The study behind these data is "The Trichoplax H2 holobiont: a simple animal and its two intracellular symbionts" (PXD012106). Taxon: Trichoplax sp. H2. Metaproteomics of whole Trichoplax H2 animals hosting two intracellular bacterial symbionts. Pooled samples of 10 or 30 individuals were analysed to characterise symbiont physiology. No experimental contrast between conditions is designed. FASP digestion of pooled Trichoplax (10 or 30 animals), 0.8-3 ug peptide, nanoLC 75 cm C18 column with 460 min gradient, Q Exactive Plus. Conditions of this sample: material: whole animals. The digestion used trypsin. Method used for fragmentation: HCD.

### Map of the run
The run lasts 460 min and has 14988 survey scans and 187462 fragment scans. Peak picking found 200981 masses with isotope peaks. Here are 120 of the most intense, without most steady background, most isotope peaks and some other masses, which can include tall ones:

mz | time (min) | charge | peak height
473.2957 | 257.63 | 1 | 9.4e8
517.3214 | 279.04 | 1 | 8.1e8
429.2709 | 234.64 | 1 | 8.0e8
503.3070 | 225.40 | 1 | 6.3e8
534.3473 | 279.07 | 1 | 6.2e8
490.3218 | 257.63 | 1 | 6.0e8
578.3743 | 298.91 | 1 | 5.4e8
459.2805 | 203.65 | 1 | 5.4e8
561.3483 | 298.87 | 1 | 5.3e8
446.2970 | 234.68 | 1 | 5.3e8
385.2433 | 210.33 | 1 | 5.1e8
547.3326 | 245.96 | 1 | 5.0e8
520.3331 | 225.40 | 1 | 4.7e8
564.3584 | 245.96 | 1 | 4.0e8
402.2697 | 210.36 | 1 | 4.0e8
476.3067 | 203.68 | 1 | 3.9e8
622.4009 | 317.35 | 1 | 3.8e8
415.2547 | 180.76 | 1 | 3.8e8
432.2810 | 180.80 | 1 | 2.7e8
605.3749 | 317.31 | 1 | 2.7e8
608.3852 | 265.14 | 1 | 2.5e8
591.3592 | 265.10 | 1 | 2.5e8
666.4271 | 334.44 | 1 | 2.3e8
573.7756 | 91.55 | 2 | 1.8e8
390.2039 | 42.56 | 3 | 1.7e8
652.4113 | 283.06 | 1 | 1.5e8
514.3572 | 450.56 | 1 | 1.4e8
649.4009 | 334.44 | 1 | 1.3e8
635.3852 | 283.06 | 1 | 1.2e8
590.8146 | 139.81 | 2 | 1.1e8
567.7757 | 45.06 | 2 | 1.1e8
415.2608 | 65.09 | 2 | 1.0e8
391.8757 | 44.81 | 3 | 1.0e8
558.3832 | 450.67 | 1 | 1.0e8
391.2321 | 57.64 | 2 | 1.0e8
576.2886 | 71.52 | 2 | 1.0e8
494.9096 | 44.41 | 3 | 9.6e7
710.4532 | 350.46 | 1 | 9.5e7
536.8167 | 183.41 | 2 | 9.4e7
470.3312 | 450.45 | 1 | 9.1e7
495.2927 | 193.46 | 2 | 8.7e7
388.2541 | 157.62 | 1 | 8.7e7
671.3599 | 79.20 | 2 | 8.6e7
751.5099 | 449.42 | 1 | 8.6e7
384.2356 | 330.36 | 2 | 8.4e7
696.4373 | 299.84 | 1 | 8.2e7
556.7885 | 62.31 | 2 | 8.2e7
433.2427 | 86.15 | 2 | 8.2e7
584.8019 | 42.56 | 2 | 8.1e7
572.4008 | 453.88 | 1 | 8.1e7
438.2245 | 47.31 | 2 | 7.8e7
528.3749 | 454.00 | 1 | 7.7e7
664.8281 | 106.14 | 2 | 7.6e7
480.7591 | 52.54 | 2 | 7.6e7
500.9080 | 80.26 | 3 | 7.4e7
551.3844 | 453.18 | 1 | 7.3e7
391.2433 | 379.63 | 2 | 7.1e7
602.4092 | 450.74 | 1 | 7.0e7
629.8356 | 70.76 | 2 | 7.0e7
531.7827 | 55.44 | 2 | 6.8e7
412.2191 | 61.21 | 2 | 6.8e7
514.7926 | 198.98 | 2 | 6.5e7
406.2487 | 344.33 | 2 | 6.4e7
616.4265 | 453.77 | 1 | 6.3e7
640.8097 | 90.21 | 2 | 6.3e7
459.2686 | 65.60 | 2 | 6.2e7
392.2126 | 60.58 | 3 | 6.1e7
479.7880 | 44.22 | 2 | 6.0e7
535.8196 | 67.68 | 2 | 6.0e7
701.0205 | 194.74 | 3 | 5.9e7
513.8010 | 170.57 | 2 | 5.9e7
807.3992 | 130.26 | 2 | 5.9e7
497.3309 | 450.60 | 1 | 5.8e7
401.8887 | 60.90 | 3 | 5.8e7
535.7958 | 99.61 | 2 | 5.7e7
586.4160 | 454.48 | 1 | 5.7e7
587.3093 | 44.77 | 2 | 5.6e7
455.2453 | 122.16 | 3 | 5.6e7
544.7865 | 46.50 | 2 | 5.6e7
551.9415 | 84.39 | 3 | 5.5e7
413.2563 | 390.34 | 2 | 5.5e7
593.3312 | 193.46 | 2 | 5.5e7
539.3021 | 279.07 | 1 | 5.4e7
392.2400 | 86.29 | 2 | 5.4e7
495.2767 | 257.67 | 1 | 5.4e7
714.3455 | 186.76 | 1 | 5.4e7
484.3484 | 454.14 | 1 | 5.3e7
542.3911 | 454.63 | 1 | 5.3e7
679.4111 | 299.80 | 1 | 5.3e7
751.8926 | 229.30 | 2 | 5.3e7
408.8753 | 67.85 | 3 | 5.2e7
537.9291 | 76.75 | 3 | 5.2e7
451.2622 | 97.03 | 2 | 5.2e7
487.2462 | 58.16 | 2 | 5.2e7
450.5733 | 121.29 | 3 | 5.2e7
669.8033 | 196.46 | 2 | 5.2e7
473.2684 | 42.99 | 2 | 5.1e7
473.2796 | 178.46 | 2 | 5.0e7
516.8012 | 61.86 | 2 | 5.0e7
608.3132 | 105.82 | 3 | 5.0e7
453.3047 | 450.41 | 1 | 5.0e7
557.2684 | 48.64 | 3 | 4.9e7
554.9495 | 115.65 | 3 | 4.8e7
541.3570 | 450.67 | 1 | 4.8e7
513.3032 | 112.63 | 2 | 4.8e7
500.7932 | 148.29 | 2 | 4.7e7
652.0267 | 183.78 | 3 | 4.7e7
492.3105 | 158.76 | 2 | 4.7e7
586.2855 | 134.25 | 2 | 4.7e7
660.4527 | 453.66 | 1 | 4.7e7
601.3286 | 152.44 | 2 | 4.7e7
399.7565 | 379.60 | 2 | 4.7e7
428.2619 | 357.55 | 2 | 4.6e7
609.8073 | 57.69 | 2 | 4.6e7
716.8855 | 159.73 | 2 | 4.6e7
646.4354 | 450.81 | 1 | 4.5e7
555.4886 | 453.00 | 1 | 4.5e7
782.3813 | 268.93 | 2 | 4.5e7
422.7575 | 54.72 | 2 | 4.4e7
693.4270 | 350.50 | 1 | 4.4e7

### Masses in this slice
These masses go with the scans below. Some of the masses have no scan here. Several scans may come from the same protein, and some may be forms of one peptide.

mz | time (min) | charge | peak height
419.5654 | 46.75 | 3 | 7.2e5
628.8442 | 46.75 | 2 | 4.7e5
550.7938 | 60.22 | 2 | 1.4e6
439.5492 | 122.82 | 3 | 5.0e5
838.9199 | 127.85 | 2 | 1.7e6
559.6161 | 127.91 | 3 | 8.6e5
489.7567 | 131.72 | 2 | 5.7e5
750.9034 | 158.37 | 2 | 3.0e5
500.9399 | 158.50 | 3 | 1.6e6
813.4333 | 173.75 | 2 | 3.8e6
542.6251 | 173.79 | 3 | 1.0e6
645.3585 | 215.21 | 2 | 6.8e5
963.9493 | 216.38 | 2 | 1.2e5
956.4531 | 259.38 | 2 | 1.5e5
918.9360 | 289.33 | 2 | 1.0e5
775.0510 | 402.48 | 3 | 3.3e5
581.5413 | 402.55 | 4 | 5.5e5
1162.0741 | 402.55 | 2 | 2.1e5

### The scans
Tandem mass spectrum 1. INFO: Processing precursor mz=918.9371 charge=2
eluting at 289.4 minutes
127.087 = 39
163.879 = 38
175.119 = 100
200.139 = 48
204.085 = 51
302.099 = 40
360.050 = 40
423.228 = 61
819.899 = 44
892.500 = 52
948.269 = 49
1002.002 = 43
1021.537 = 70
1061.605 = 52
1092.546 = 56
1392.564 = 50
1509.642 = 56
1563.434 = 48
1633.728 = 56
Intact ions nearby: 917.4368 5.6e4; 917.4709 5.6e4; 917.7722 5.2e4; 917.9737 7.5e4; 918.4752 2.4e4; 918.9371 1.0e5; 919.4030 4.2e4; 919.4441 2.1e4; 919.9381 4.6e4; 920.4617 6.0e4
Fragment matches: -
Peptide call: no reliable match

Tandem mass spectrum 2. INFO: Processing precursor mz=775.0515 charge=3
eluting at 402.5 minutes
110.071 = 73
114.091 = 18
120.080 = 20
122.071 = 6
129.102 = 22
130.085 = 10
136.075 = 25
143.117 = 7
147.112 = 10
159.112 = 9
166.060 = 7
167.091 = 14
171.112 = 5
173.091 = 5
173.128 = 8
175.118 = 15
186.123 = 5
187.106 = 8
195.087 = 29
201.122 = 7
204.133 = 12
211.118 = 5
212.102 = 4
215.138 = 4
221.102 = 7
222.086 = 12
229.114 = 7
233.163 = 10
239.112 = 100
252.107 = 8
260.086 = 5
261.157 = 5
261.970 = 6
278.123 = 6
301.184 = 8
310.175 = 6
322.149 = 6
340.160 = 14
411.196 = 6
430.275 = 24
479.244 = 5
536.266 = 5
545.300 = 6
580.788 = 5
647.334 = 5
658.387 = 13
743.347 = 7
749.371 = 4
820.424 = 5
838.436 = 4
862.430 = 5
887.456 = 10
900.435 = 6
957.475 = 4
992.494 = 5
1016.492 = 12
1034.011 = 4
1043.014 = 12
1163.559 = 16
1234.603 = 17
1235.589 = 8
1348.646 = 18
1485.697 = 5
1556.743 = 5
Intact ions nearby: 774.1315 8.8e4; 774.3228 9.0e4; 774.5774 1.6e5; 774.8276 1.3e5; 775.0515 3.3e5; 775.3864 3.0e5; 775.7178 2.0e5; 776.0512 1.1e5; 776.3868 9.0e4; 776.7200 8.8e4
Fragment matches: 175.118 -> y1 +R, 430.275 -> y4 +ALA, 545.300 -> y5 +D, 658.387 -> y6 +I, 887.456 -> y8 +ND, 1016.492 -> y9 +E, 1163.559 -> y10 +F, 1234.603 -> y11 +A, 1348.646 -> y12 +N, 1485.697 -> y13 +H, 743.347 -> y13++, 1556.743 -> y14 +A, 900.435 -> y17++ +SGV, 992.494 -> y19++ +AL, 1043.014 -> y20++ +T, 239.112 -> b2 +TH, 340.160 -> b3 +T, 411.196 -> b4 +A, 838.436 -> b9, 580.788 -> b12++ +HNA, 1034.011 -> y20-H2O++, 221.102 -> b2-H2O, 322.149 -> b3-H2O, 820.424 -> b9-H2O, 957.475 -> b10-H2O, 479.244 -> b10-H2O++, 536.266 -> b11-H2O++, 211.118 -> a2, 143.117 -> VA-CO internal, 171.112 -> VA internal, 173.091 -> TA internal, 173.128 -> LS-CO internal, 201.122 -> LS internal, 252.107 -> HN internal, 110.071 -> H immonium, 120.080 -> F immonium
Peptide call: THTALSGVAHNAFENDIDALAR
Reliability: 99%

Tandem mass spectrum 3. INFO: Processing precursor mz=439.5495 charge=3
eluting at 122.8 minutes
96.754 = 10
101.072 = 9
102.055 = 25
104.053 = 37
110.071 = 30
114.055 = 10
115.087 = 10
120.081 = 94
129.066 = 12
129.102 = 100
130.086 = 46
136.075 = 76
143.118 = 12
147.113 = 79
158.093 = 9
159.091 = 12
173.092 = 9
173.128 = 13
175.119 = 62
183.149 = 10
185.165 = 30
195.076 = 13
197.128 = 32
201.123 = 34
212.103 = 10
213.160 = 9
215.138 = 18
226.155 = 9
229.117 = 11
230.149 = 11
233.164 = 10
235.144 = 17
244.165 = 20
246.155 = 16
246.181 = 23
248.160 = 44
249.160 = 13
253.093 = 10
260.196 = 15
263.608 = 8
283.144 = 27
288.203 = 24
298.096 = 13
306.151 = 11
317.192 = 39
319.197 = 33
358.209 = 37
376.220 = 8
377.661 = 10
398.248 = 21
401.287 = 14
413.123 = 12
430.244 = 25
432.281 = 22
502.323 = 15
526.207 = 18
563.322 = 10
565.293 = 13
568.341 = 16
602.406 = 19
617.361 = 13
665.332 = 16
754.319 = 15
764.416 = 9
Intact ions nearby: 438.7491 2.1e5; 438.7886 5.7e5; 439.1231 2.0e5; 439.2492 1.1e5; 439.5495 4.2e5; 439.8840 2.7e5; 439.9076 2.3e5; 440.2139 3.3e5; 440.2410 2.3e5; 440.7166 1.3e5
Fragment matches: 147.113 -> y1 +K, 248.160 -> y2 +T, 319.197 -> y3 +A, 432.281 -> y4 +L, 563.322 -> y5 +M, 526.207 -> b4, 263.608 -> b4++, 754.319 -> b6 +LD, 377.661 -> b6++, 129.102 -> y1-H2O, 130.086 -> y1-NH3, 230.149 -> y2-H2O, 413.123 -> C[Carbamidomethyl]HD internal, 104.053 -> M immonium, 110.071 -> H immonium
Peptide call: IC[Carbamidomethyl]HDLDMLATK
Reliability: 99%

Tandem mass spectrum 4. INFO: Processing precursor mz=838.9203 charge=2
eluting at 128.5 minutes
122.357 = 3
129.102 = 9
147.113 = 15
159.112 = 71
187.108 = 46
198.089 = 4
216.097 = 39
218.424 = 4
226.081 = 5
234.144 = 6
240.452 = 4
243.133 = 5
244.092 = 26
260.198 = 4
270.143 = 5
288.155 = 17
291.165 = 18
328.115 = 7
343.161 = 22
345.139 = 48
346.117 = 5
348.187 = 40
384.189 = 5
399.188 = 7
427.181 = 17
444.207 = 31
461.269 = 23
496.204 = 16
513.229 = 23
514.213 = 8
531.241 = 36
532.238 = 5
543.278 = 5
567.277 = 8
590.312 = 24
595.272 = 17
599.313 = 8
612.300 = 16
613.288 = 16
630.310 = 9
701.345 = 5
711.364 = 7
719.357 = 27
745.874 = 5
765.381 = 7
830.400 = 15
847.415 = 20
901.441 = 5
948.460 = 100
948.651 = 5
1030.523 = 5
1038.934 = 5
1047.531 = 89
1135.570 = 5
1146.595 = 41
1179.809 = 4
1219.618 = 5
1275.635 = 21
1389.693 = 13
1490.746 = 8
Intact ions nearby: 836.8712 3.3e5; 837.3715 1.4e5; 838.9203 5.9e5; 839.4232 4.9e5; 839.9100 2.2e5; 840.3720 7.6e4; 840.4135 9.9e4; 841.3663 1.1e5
Fragment matches: 147.113 -> y1 +K, 234.144 -> y2 +S, 291.165 -> y3 +G, 348.187 -> y4 +G, 461.269 -> y5 +L, 590.312 -> y6 +E, 719.357 -> y7 +E, 847.415 -> y8 +Q, 948.460 -> y9 +T, 1047.531 -> y10 +V, 1146.595 -> y11 +V, 1275.635 -> y12 +E, 1389.693 -> y13 +N, 1490.746 -> y14 +T, 745.874 -> y14++, 187.108 -> b2 +SV, 288.155 -> b3 +T, 531.241 -> b5 +NE, 630.310 -> b6 +V, 129.102 -> y1-H2O, 701.345 -> y7-H2O, 270.143 -> b3-H2O, 384.189 -> b4-H2O, 513.229 -> b5-H2O, 514.213 -> b5-NH3, 612.300 -> b6-H2O, 613.288 -> b6-NH3, 711.364 -> b7-H2O, 159.112 -> a2, 830.400 -> parent-NH3++, 198.089 -> TN-H2O internal, 216.097 -> TN internal, 226.081 -> NE-H2O internal, 243.133 -> EL internal, 244.092 -> NE internal, 343.161 -> NEV internal, 345.139 -> TNE internal, 444.207 -> VTNE internal
Peptide call: SVTNEVVTQEELGGSK
Reliability: 99%

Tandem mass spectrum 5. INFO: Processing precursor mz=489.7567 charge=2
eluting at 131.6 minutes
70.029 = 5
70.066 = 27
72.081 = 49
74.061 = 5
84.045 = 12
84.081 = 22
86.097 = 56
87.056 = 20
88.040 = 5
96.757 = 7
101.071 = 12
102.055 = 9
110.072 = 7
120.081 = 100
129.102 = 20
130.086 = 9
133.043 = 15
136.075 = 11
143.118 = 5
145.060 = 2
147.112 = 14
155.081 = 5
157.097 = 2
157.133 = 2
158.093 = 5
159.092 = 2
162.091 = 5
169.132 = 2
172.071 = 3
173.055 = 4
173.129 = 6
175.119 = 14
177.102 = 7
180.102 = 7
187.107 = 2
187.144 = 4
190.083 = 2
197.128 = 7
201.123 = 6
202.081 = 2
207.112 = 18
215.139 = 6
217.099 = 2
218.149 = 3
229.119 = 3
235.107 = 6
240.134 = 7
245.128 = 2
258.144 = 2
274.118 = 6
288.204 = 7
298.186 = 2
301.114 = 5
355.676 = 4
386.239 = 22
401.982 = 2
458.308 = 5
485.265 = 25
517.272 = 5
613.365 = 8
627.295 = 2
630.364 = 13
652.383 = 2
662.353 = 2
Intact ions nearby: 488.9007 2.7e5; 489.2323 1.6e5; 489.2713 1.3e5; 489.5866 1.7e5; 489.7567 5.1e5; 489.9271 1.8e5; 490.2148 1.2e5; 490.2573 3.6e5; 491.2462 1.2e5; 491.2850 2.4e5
Fragment matches: 147.112 -> y1 +K, 218.149 -> y2 +A, 386.239 -> y4 +PA, 630.364 -> y6 +PF, 235.107 -> b2 +FS, 129.102 -> y1-H2O, 130.086 -> y1-NH3, 201.123 -> y2-NH3, 217.099 -> b2-H2O, 207.112 -> a2, 240.134 -> PAA internal, 70.066 -> P immonium, 84.081 -> K-NH3 immonium, 87.056 -> N immonium, 120.081 -> F immonium
Peptide call: FSNPFPAAK
Reliability: 98%

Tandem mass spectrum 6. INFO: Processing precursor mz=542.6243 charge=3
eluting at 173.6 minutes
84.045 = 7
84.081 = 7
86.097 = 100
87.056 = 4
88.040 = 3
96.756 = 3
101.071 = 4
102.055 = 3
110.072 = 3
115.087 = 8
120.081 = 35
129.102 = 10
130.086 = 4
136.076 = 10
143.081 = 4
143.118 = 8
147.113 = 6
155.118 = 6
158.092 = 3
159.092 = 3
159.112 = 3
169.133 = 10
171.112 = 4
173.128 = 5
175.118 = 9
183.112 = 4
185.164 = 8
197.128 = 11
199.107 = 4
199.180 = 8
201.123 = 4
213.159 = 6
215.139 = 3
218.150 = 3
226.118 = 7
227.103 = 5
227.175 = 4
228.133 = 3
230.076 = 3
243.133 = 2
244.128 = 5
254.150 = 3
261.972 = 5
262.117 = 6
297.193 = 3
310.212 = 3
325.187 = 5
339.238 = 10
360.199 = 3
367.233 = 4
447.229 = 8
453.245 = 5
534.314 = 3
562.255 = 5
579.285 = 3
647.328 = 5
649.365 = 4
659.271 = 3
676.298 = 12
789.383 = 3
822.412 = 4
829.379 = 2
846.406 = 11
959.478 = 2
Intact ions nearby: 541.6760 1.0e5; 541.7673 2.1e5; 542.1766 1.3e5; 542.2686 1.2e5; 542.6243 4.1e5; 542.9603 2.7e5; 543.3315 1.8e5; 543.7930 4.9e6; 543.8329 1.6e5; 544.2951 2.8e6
Fragment matches: 175.118 -> y1 +R, 360.199 -> y4 +GGA, 447.229 -> y5 +S, 562.255 -> y6 +D, 676.298 -> y7 +N, 789.383 -> y8 +L, 846.406 -> y9 +G, 959.478 -> y10 +I, 143.081 -> b2 +AA, 244.128 -> b3 +T, 158.092 -> y1-NH3, 659.271 -> y7-NH3, 829.379 -> y9-NH3, 226.118 -> b3-H2O, 325.187 -> b4-H2O, 453.245 -> b6-H2O, 649.365 -> b8-H2O, 115.087 -> a2, 143.118 -> IG-CO internal, 169.133 -> PV-CO internal, 171.112 -> IG internal, 173.128 -> TV-CO internal, 183.112 -> TV-H2O internal, 185.164 -> VI-CO internal, 197.128 -> PV internal, 201.123 -> TV internal, 213.159 -> VI internal, 228.133 -> LN internal, 230.076 -> ND internal, 310.212 -> PVI internal, 367.233 -> PVIG internal, 86.097 -> L/I immonium, 87.056 -> N immonium, 88.040 -> D immonium
Peptide call: AATVGAPVIGLNDSGGAR
Reliability: 99%

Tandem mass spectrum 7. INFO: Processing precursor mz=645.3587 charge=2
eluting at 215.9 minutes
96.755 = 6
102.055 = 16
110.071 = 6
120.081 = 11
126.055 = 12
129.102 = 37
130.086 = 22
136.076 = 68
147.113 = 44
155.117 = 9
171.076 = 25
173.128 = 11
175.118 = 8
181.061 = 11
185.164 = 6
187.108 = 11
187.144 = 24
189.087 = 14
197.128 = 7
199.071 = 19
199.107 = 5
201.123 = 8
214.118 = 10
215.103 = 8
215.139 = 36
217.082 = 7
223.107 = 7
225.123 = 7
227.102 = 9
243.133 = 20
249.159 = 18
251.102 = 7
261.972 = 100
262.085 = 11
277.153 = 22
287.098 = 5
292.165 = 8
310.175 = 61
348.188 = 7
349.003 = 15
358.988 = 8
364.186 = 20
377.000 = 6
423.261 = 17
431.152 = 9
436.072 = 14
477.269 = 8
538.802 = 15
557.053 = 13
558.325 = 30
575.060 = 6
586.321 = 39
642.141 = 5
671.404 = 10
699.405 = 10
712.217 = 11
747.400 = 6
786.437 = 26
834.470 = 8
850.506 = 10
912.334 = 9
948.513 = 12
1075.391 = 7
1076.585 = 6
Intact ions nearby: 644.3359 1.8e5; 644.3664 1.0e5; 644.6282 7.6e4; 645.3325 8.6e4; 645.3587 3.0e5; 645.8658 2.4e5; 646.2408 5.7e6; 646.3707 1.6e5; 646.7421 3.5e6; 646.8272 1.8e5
Fragment matches: 147.113 -> y1 +K, 348.188 -> y3 +SN, 558.325 -> y5 +PL, 671.404 -> y6 +L, 834.470 -> y7 +Y, 948.513 -> y8 +N, 243.133 -> b2 +EL, 129.102 -> y1-H2O, 130.086 -> y1-NH3, 225.123 -> b2-H2O, 102.055 -> a1, 215.139 -> a2, 136.076 -> Y immonium
Peptide call: ELVNYLPLSNK
Reliability: 99%

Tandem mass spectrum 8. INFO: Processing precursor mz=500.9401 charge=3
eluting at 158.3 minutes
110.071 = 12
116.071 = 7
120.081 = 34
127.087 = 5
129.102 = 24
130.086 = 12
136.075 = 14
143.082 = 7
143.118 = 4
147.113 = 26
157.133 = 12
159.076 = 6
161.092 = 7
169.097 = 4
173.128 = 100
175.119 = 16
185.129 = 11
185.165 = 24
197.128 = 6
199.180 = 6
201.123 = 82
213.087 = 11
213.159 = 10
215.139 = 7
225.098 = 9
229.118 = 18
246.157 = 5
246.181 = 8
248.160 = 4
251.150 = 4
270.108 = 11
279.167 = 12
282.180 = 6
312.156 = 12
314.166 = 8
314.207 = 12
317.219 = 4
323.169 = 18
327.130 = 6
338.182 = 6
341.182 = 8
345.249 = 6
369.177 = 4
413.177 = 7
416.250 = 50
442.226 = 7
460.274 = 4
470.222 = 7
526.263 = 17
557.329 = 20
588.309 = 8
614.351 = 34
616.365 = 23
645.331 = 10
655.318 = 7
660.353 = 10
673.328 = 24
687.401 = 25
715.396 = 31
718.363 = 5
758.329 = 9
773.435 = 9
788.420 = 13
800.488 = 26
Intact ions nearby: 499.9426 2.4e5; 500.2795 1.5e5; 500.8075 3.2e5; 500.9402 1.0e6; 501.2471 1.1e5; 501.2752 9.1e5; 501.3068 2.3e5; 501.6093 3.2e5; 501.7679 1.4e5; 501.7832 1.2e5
Fragment matches: 147.113 -> y1 +K, 246.181 -> y2 +V, 345.249 -> y3 +V, 173.128 -> y3++, 460.274 -> y4 +D, 557.329 -> y5 +P, 279.167 -> y5++, 614.351 -> y6 +G, 715.396 -> y7 +T, 413.177 -> b4, 526.263 -> b5 +L, 673.328 -> b6 +F, 129.102 -> y1-H2O, 130.086 -> y1-NH3, 655.318 -> b6-H2O, 161.092 -> a2, 645.331 -> a6, 270.108 -> GPD internal, 312.156 -> PDV internal, 338.182 -> SHL internal, 369.177 -> GPDV internal, 110.071 -> H immonium, 120.081 -> F immonium
Peptide call: STSHLFITGPDVVK
Reliability: 99%
Another precursor seems to contribute: SLLASIPATK (2+), giving 201.123 -> b2, 248.160 -> y2, 314.207 -> b3, 416.250 -> y4, 616.365 -> y6, 687.401 -> y7, 800.488 -> y8

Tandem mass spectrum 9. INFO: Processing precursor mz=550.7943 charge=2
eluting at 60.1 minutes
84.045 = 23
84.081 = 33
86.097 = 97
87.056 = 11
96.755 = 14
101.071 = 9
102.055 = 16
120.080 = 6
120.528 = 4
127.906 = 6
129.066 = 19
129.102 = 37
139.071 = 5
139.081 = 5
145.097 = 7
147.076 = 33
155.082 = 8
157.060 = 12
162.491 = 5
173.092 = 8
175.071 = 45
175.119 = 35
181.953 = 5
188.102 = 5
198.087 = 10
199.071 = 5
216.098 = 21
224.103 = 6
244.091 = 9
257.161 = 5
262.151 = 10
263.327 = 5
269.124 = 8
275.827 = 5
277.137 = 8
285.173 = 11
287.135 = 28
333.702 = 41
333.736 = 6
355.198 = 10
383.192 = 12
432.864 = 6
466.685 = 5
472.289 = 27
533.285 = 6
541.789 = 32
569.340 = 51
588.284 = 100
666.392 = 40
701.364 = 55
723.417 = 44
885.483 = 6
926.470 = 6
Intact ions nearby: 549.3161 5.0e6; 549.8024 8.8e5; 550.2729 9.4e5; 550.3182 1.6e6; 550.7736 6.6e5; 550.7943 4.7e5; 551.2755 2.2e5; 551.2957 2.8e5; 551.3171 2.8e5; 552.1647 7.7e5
Fragment matches: 175.119 -> y1 +R, 588.284 -> y6, 701.364 -> y7 +L, 885.483 -> y9 +AL, 216.098 -> b2 +QS, 287.135 -> b3 +A, 926.470 -> b10, 198.087 -> b2-H2O, 199.071 -> b2-NH3, 269.124 -> b3-H2O, 383.192 -> b4-NH3, 101.071 -> a1, 188.102 -> a2, 541.789 -> parent-H2O++, 84.045 -> Q-NH3 immonium, 86.097 -> L/I immonium, 87.056 -> N immonium
Peptide call: QSALLGGGQNR
Reliability: 99%
Another precursor seems to contribute: SSSDGPPPISR (2+), giving 175.071 -> b2, 262.151 -> y2, 472.289 -> y4, 569.340 -> y5, 666.392 -> y6, 723.417 -> y7

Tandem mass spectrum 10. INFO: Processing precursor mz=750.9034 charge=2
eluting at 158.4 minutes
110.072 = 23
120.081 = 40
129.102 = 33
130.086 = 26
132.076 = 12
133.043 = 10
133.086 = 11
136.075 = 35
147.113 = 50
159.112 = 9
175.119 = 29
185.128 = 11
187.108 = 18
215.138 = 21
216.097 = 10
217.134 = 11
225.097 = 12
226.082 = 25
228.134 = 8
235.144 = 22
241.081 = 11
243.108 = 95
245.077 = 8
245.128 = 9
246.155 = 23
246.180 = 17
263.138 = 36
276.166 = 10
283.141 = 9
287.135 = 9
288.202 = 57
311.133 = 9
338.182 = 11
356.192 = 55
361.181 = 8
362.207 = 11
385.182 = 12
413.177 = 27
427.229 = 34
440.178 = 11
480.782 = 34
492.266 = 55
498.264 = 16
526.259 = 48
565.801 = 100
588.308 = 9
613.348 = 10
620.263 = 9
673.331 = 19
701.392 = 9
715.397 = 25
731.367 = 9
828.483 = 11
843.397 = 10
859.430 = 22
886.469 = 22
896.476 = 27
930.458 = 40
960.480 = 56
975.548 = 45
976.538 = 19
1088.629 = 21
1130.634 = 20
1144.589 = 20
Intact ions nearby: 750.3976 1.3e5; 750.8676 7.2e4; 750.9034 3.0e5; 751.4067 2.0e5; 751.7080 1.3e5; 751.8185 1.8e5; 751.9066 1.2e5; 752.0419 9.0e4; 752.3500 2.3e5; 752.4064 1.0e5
Same neutral mass as scan 8, at another charge and at about the same time. The peaks in common include scan 8's b4, b5, b6, y1, y2 and y7.
Fragment matches: 147.113 -> y1 +K, 246.180 -> y2 +V, 715.397 -> y7, 828.483 -> y8 +I, 975.548 -> y9 +F, 1088.629 -> y10 +L, 613.348 -> y11++ +H, 413.177 -> b4, 526.259 -> b5 +L, 673.331 -> b6 +F, 129.102 -> y1-H2O, 130.086 -> y1-NH3, 385.182 -> a4, 498.264 -> a5, 338.182 -> SHL internal, 362.207 -> FIT internal, 110.072 -> H immonium, 120.081 -> F immonium
Peptide call: STSHLFITGPDVVK
Reliability: 99%

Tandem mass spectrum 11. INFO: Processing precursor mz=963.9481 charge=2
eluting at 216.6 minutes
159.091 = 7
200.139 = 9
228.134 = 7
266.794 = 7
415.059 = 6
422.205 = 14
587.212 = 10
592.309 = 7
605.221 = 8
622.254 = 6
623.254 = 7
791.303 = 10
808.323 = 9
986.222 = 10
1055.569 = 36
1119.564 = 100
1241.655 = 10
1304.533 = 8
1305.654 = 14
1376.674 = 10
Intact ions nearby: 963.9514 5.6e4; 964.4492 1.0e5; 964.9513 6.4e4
Fragment matches: 422.205 -> y4, 592.309 -> y6 +AV, 1119.564 -> y11, 1305.654 -> y12 +W, 1376.674 -> y13 +A, 622.254 -> b6, 808.323 -> b7 +W, 200.139 -> y2-H2O, 1055.569 -> y11-CH4SO, 1241.655 -> y12-CH4SO, 605.221 -> b6-NH3, 791.303 -> b7-NH3, 159.091 -> W immonium
Peptide call: GDTNYAWPTSEIAVM[Oxidation]GAK
Reliability: 90%

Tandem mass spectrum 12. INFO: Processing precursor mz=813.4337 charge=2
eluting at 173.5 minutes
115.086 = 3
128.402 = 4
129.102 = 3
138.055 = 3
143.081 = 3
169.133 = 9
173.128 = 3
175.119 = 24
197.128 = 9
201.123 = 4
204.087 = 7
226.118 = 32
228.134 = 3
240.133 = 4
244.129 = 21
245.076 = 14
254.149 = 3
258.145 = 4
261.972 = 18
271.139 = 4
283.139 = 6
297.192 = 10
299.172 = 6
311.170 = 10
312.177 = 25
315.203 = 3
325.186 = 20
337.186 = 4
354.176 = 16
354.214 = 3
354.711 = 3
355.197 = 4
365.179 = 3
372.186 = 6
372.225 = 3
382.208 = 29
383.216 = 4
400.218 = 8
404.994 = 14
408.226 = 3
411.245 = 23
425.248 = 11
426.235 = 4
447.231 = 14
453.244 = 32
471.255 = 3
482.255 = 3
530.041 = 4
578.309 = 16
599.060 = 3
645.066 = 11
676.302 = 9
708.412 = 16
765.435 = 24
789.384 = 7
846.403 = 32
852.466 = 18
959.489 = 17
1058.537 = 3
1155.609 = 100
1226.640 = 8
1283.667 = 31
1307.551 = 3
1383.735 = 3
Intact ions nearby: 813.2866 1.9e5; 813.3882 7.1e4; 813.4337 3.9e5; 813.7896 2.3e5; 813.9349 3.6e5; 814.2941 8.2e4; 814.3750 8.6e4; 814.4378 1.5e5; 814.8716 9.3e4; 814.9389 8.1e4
The same neutral mass as scan 6, at another charge and at about the same time. Shared peaks include scan 6's b2, b3, y1, y5, y7, y8, y9 and y10.
Fragment matches: 175.119 -> y1 +R, 447.231 -> y5, 676.302 -> y7 +ND, 789.384 -> y8 +L, 846.403 -> y9 +G, 959.489 -> y10 +I, 1155.609 -> y12 +PV, 578.309 -> y12++, 1226.640 -> y13 +A, 1283.667 -> y14 +G, 143.081 -> b2 +AA, 244.129 -> b3 +T, 400.218 -> b5 +VG, 471.255 -> b6 +A, 226.118 -> b3-H2O, 325.186 -> b4-H2O, 382.208 -> b5-H2O, 453.244 -> b6-H2O, 115.086 -> a2, 372.225 -> a5, 169.133 -> PV-CO internal, 173.128 -> TV-CO internal, 197.128 -> PV internal, 201.123 -> TV internal, 228.134 -> LN internal, 240.133 -> TVG-H2O internal, 258.145 -> TVG internal
Peptide call: AATVGAPVIGLNDSGGAR
Reliability: 99%

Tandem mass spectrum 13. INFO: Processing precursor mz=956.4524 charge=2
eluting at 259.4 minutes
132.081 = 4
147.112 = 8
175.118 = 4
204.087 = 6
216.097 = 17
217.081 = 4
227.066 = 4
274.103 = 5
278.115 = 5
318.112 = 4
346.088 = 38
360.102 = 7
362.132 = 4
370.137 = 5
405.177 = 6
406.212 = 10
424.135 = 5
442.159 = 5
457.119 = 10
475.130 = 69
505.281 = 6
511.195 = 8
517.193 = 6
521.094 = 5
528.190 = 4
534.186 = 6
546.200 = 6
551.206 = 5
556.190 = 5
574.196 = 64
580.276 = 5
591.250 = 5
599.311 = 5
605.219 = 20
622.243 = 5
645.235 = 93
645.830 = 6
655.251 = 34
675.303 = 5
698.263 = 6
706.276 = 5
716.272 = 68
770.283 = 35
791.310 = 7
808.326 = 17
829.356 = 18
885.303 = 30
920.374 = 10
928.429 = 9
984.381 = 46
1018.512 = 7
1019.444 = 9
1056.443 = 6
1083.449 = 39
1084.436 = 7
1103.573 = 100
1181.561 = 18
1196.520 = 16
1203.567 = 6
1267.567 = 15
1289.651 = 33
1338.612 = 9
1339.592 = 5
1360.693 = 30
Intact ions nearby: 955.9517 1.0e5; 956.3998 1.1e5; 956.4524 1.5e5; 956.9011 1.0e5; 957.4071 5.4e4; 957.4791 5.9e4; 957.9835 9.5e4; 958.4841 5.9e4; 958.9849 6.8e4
Fragment matches: 147.112 -> y1 +K, 406.212 -> y4 +MGA, 505.281 -> y5 +V, 1103.573 -> y11, 1289.651 -> y12 +W, 1360.693 -> y13 +A, 274.103 -> b3 +GDT, 551.206 -> b5 +NY, 622.243 -> b6 +A, 808.326 -> b7 +W, 370.137 -> b4-H2O, 534.186 -> b5-NH3, 605.219 -> b6-NH3, 791.310 -> b7-NH3
Peptide call: GDTNYAWPTSEIAVMGAK via the M+1 peak
Reliability: 90%

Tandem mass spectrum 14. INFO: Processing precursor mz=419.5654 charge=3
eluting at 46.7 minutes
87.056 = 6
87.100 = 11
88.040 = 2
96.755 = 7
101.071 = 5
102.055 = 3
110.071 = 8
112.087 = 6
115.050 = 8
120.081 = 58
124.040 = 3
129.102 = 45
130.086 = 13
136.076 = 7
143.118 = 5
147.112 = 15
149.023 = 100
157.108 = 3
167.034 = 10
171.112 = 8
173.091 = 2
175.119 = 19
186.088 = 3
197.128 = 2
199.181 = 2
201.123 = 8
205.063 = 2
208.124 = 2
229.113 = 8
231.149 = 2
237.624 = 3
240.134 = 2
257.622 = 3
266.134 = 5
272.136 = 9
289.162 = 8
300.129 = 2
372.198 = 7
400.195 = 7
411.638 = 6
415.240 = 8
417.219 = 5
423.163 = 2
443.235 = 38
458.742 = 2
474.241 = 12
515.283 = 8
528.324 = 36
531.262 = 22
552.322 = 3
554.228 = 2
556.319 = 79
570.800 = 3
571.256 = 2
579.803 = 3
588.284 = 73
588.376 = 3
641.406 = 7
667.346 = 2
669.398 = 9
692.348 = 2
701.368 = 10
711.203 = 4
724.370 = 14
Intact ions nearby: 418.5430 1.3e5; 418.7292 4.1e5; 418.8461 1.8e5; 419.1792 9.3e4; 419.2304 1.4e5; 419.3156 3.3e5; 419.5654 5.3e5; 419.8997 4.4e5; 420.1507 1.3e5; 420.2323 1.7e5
Relative to scan 9, the neutral mass is about 156.10 Da heavier. The peaks in common include scan 9's y1, y6 and y7. Moved by the same mass: that scan's b2 to 372.198 (b3 here), b3 to 443.235 (b4 here).
Fragment matches: 175.119 -> y1 +R, 289.162 -> y2 +N, 417.219 -> y3 +Q, 474.241 -> y4 +G, 237.624 -> y4++, 531.262 -> y5 +G, 266.134 -> y5++, 588.284 -> y6 +G, 701.368 -> y7 +L, 372.198 -> b3 +RQS, 443.235 -> b4 +A, 556.319 -> b5 +L, 669.398 -> b6 +L, 157.108 -> y1-H2O, 272.136 -> y2-NH3, 400.195 -> y3-NH3, 229.113 -> y4-NH3++, 257.622 -> y5-NH3++, 571.256 -> y6-NH3, 415.240 -> a4, 528.324 -> a5, 641.406 -> a6, 115.050 -> GG internal, 143.118 -> LG-CO internal, 171.112 -> LG internal, 186.088 -> GQ internal, 300.129 -> GQN internal, 87.056 -> N immonium, 101.071 -> Q immonium, 112.087 -> R-NH3 immonium
Peptide call: RQSALLGGGQNR
Reliability: 99%

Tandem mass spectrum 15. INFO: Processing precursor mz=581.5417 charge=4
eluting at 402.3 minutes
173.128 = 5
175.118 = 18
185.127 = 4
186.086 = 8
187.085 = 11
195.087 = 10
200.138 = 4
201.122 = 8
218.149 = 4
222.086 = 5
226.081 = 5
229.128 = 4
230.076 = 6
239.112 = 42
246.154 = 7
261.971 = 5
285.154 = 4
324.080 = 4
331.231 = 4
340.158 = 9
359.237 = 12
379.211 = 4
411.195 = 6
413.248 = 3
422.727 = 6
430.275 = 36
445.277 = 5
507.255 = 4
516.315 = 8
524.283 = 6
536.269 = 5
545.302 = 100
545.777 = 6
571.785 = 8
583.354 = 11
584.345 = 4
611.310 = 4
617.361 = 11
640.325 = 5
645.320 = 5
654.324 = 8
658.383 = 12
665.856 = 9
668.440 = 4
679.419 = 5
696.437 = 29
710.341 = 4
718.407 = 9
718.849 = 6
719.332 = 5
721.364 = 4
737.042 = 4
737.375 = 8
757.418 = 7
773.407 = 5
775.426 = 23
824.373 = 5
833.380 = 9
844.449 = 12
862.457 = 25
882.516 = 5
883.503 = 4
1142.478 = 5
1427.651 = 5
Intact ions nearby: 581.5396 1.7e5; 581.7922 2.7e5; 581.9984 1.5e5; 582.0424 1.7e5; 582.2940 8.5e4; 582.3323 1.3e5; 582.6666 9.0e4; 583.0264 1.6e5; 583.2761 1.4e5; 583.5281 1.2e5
Same neutral mass as scan 2, at another charge and at about the same time. The peaks in common include scan 2's b2, b3, b4, y1, y4, y5 and y6.
Fragment matches: 175.118 -> y1 +R, 246.154 -> y2 +A, 359.237 -> y3 +L, 430.275 -> y4 +A, 545.302 -> y5 +D, 658.383 -> y6 +I, 773.407 -> y7 +D, 239.112 -> b2 +TH, 340.158 -> b3 +T, 411.195 -> b4 +A, 524.283 -> b5 +L, 611.310 -> b6 +S, 654.324 -> b13++, 718.849 -> b14++ +E, 833.380 -> b16++ +ND, 229.128 -> y2-NH3, 413.248 -> y4-NH3, 536.269 -> b11-H2O++, 571.785 -> b12-H2O++, 645.320 -> b13-H2O++, 824.373 -> b16-H2O++, 173.128 -> LS-CO internal, 185.127 -> AL internal, 186.086 -> NA internal, 201.122 -> LS internal, 230.076 -> ND internal
Peptide call: THTALSGVAHNAFENDIDALAR
Reliability: 99%
Another precursor seems to contribute: KNGLLGLWSGTTANLAK (3+), giving 218.149 -> y2, 331.231 -> y3, 445.277 -> y4, 583.354 -> b6, 617.361 -> y6, 696.437 -> b7, 718.407 -> y7, 775.426 -> y8, 862.457 -> y9, 882.516 -> b8

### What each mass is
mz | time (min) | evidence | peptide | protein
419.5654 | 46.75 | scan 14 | RQSALLGGGQNR | Propionyl-CoA carboxylase beta chain, mitochondrial (B3RM28)
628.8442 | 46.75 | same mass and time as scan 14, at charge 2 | RQSALLGGGQNR | Propionyl-CoA carboxylase beta chain, mitochondrial (B3RM28)
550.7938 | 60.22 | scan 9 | QSALLGGGQNR | Propionyl-CoA carboxylase beta chain, mitochondrial (B3RM28)
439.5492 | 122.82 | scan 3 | IC[Carbamidomethyl]HDLDMLATK | Propionyl-CoA carboxylase beta chain, mitochondrial (B3RM28)
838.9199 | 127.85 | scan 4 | SVTNEVVTQEELGGSK | Propionyl-CoA carboxylase beta chain, mitochondrial (B3RM28)
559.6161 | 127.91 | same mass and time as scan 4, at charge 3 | SVTNEVVTQEELGGSK | Propionyl-CoA carboxylase beta chain, mitochondrial (B3RM28)
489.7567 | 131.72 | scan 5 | FSNPFPAAK | Propionyl-CoA carboxylase beta chain, mitochondrial (B3RM28)
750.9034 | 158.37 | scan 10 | STSHLFITGPDVVK | Propionyl-CoA carboxylase beta chain, mitochondrial (B3RM28)
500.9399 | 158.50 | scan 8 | STSHLFITGPDVVK | Propionyl-CoA carboxylase beta chain, mitochondrial (B3RM28)
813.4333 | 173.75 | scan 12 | AATVGAPVIGLNDSGGAR | Propionyl-CoA carboxylase beta chain, mitochondrial (B3RM28)
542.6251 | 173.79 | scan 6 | AATVGAPVIGLNDSGGAR | Propionyl-CoA carboxylase beta chain, mitochondrial (B3RM28)
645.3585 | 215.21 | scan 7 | ELVNYLPLSNK | Propionyl-CoA carboxylase beta chain, mitochondrial (B3RM28)
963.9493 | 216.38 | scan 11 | GDTNYAWPTSEIAVM[Oxidation]GAK | Propionyl-CoA carboxylase beta chain, mitochondrial (B3RM28)
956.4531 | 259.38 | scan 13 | GDTNYAWPTSEIAVMGAK via the M+1 peak | Propionyl-CoA carboxylase beta chain, mitochondrial (B3RM28)
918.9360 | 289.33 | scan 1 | unlabelled | -
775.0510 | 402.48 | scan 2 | THTALSGVAHNAFENDIDALAR | Propionyl-CoA carboxylase beta chain, mitochondrial (B3RM28)
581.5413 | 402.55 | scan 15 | THTALSGVAHNAFENDIDALAR | Propionyl-CoA carboxylase beta chain, mitochondrial (B3RM28)
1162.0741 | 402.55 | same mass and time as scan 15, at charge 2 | THTALSGVAHNAFENDIDALAR | Propionyl-CoA carboxylase beta chain, mitochondrial (B3RM28)

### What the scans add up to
- Scans 2, 3, 4, 5, 6, 7, 8, 9, 10, 11, 12, 13, 14 and 15: 10 peptides of Propionyl-CoA carboxylase beta chain, mitochondrial (TRIADDRAFT_52211, B3RM28, Trichoplax adhaerens). These scans cover residues 54-65, 154-171, 225-276, 279-289, 455-472, 494-502 and 519-529 of its 543 residues.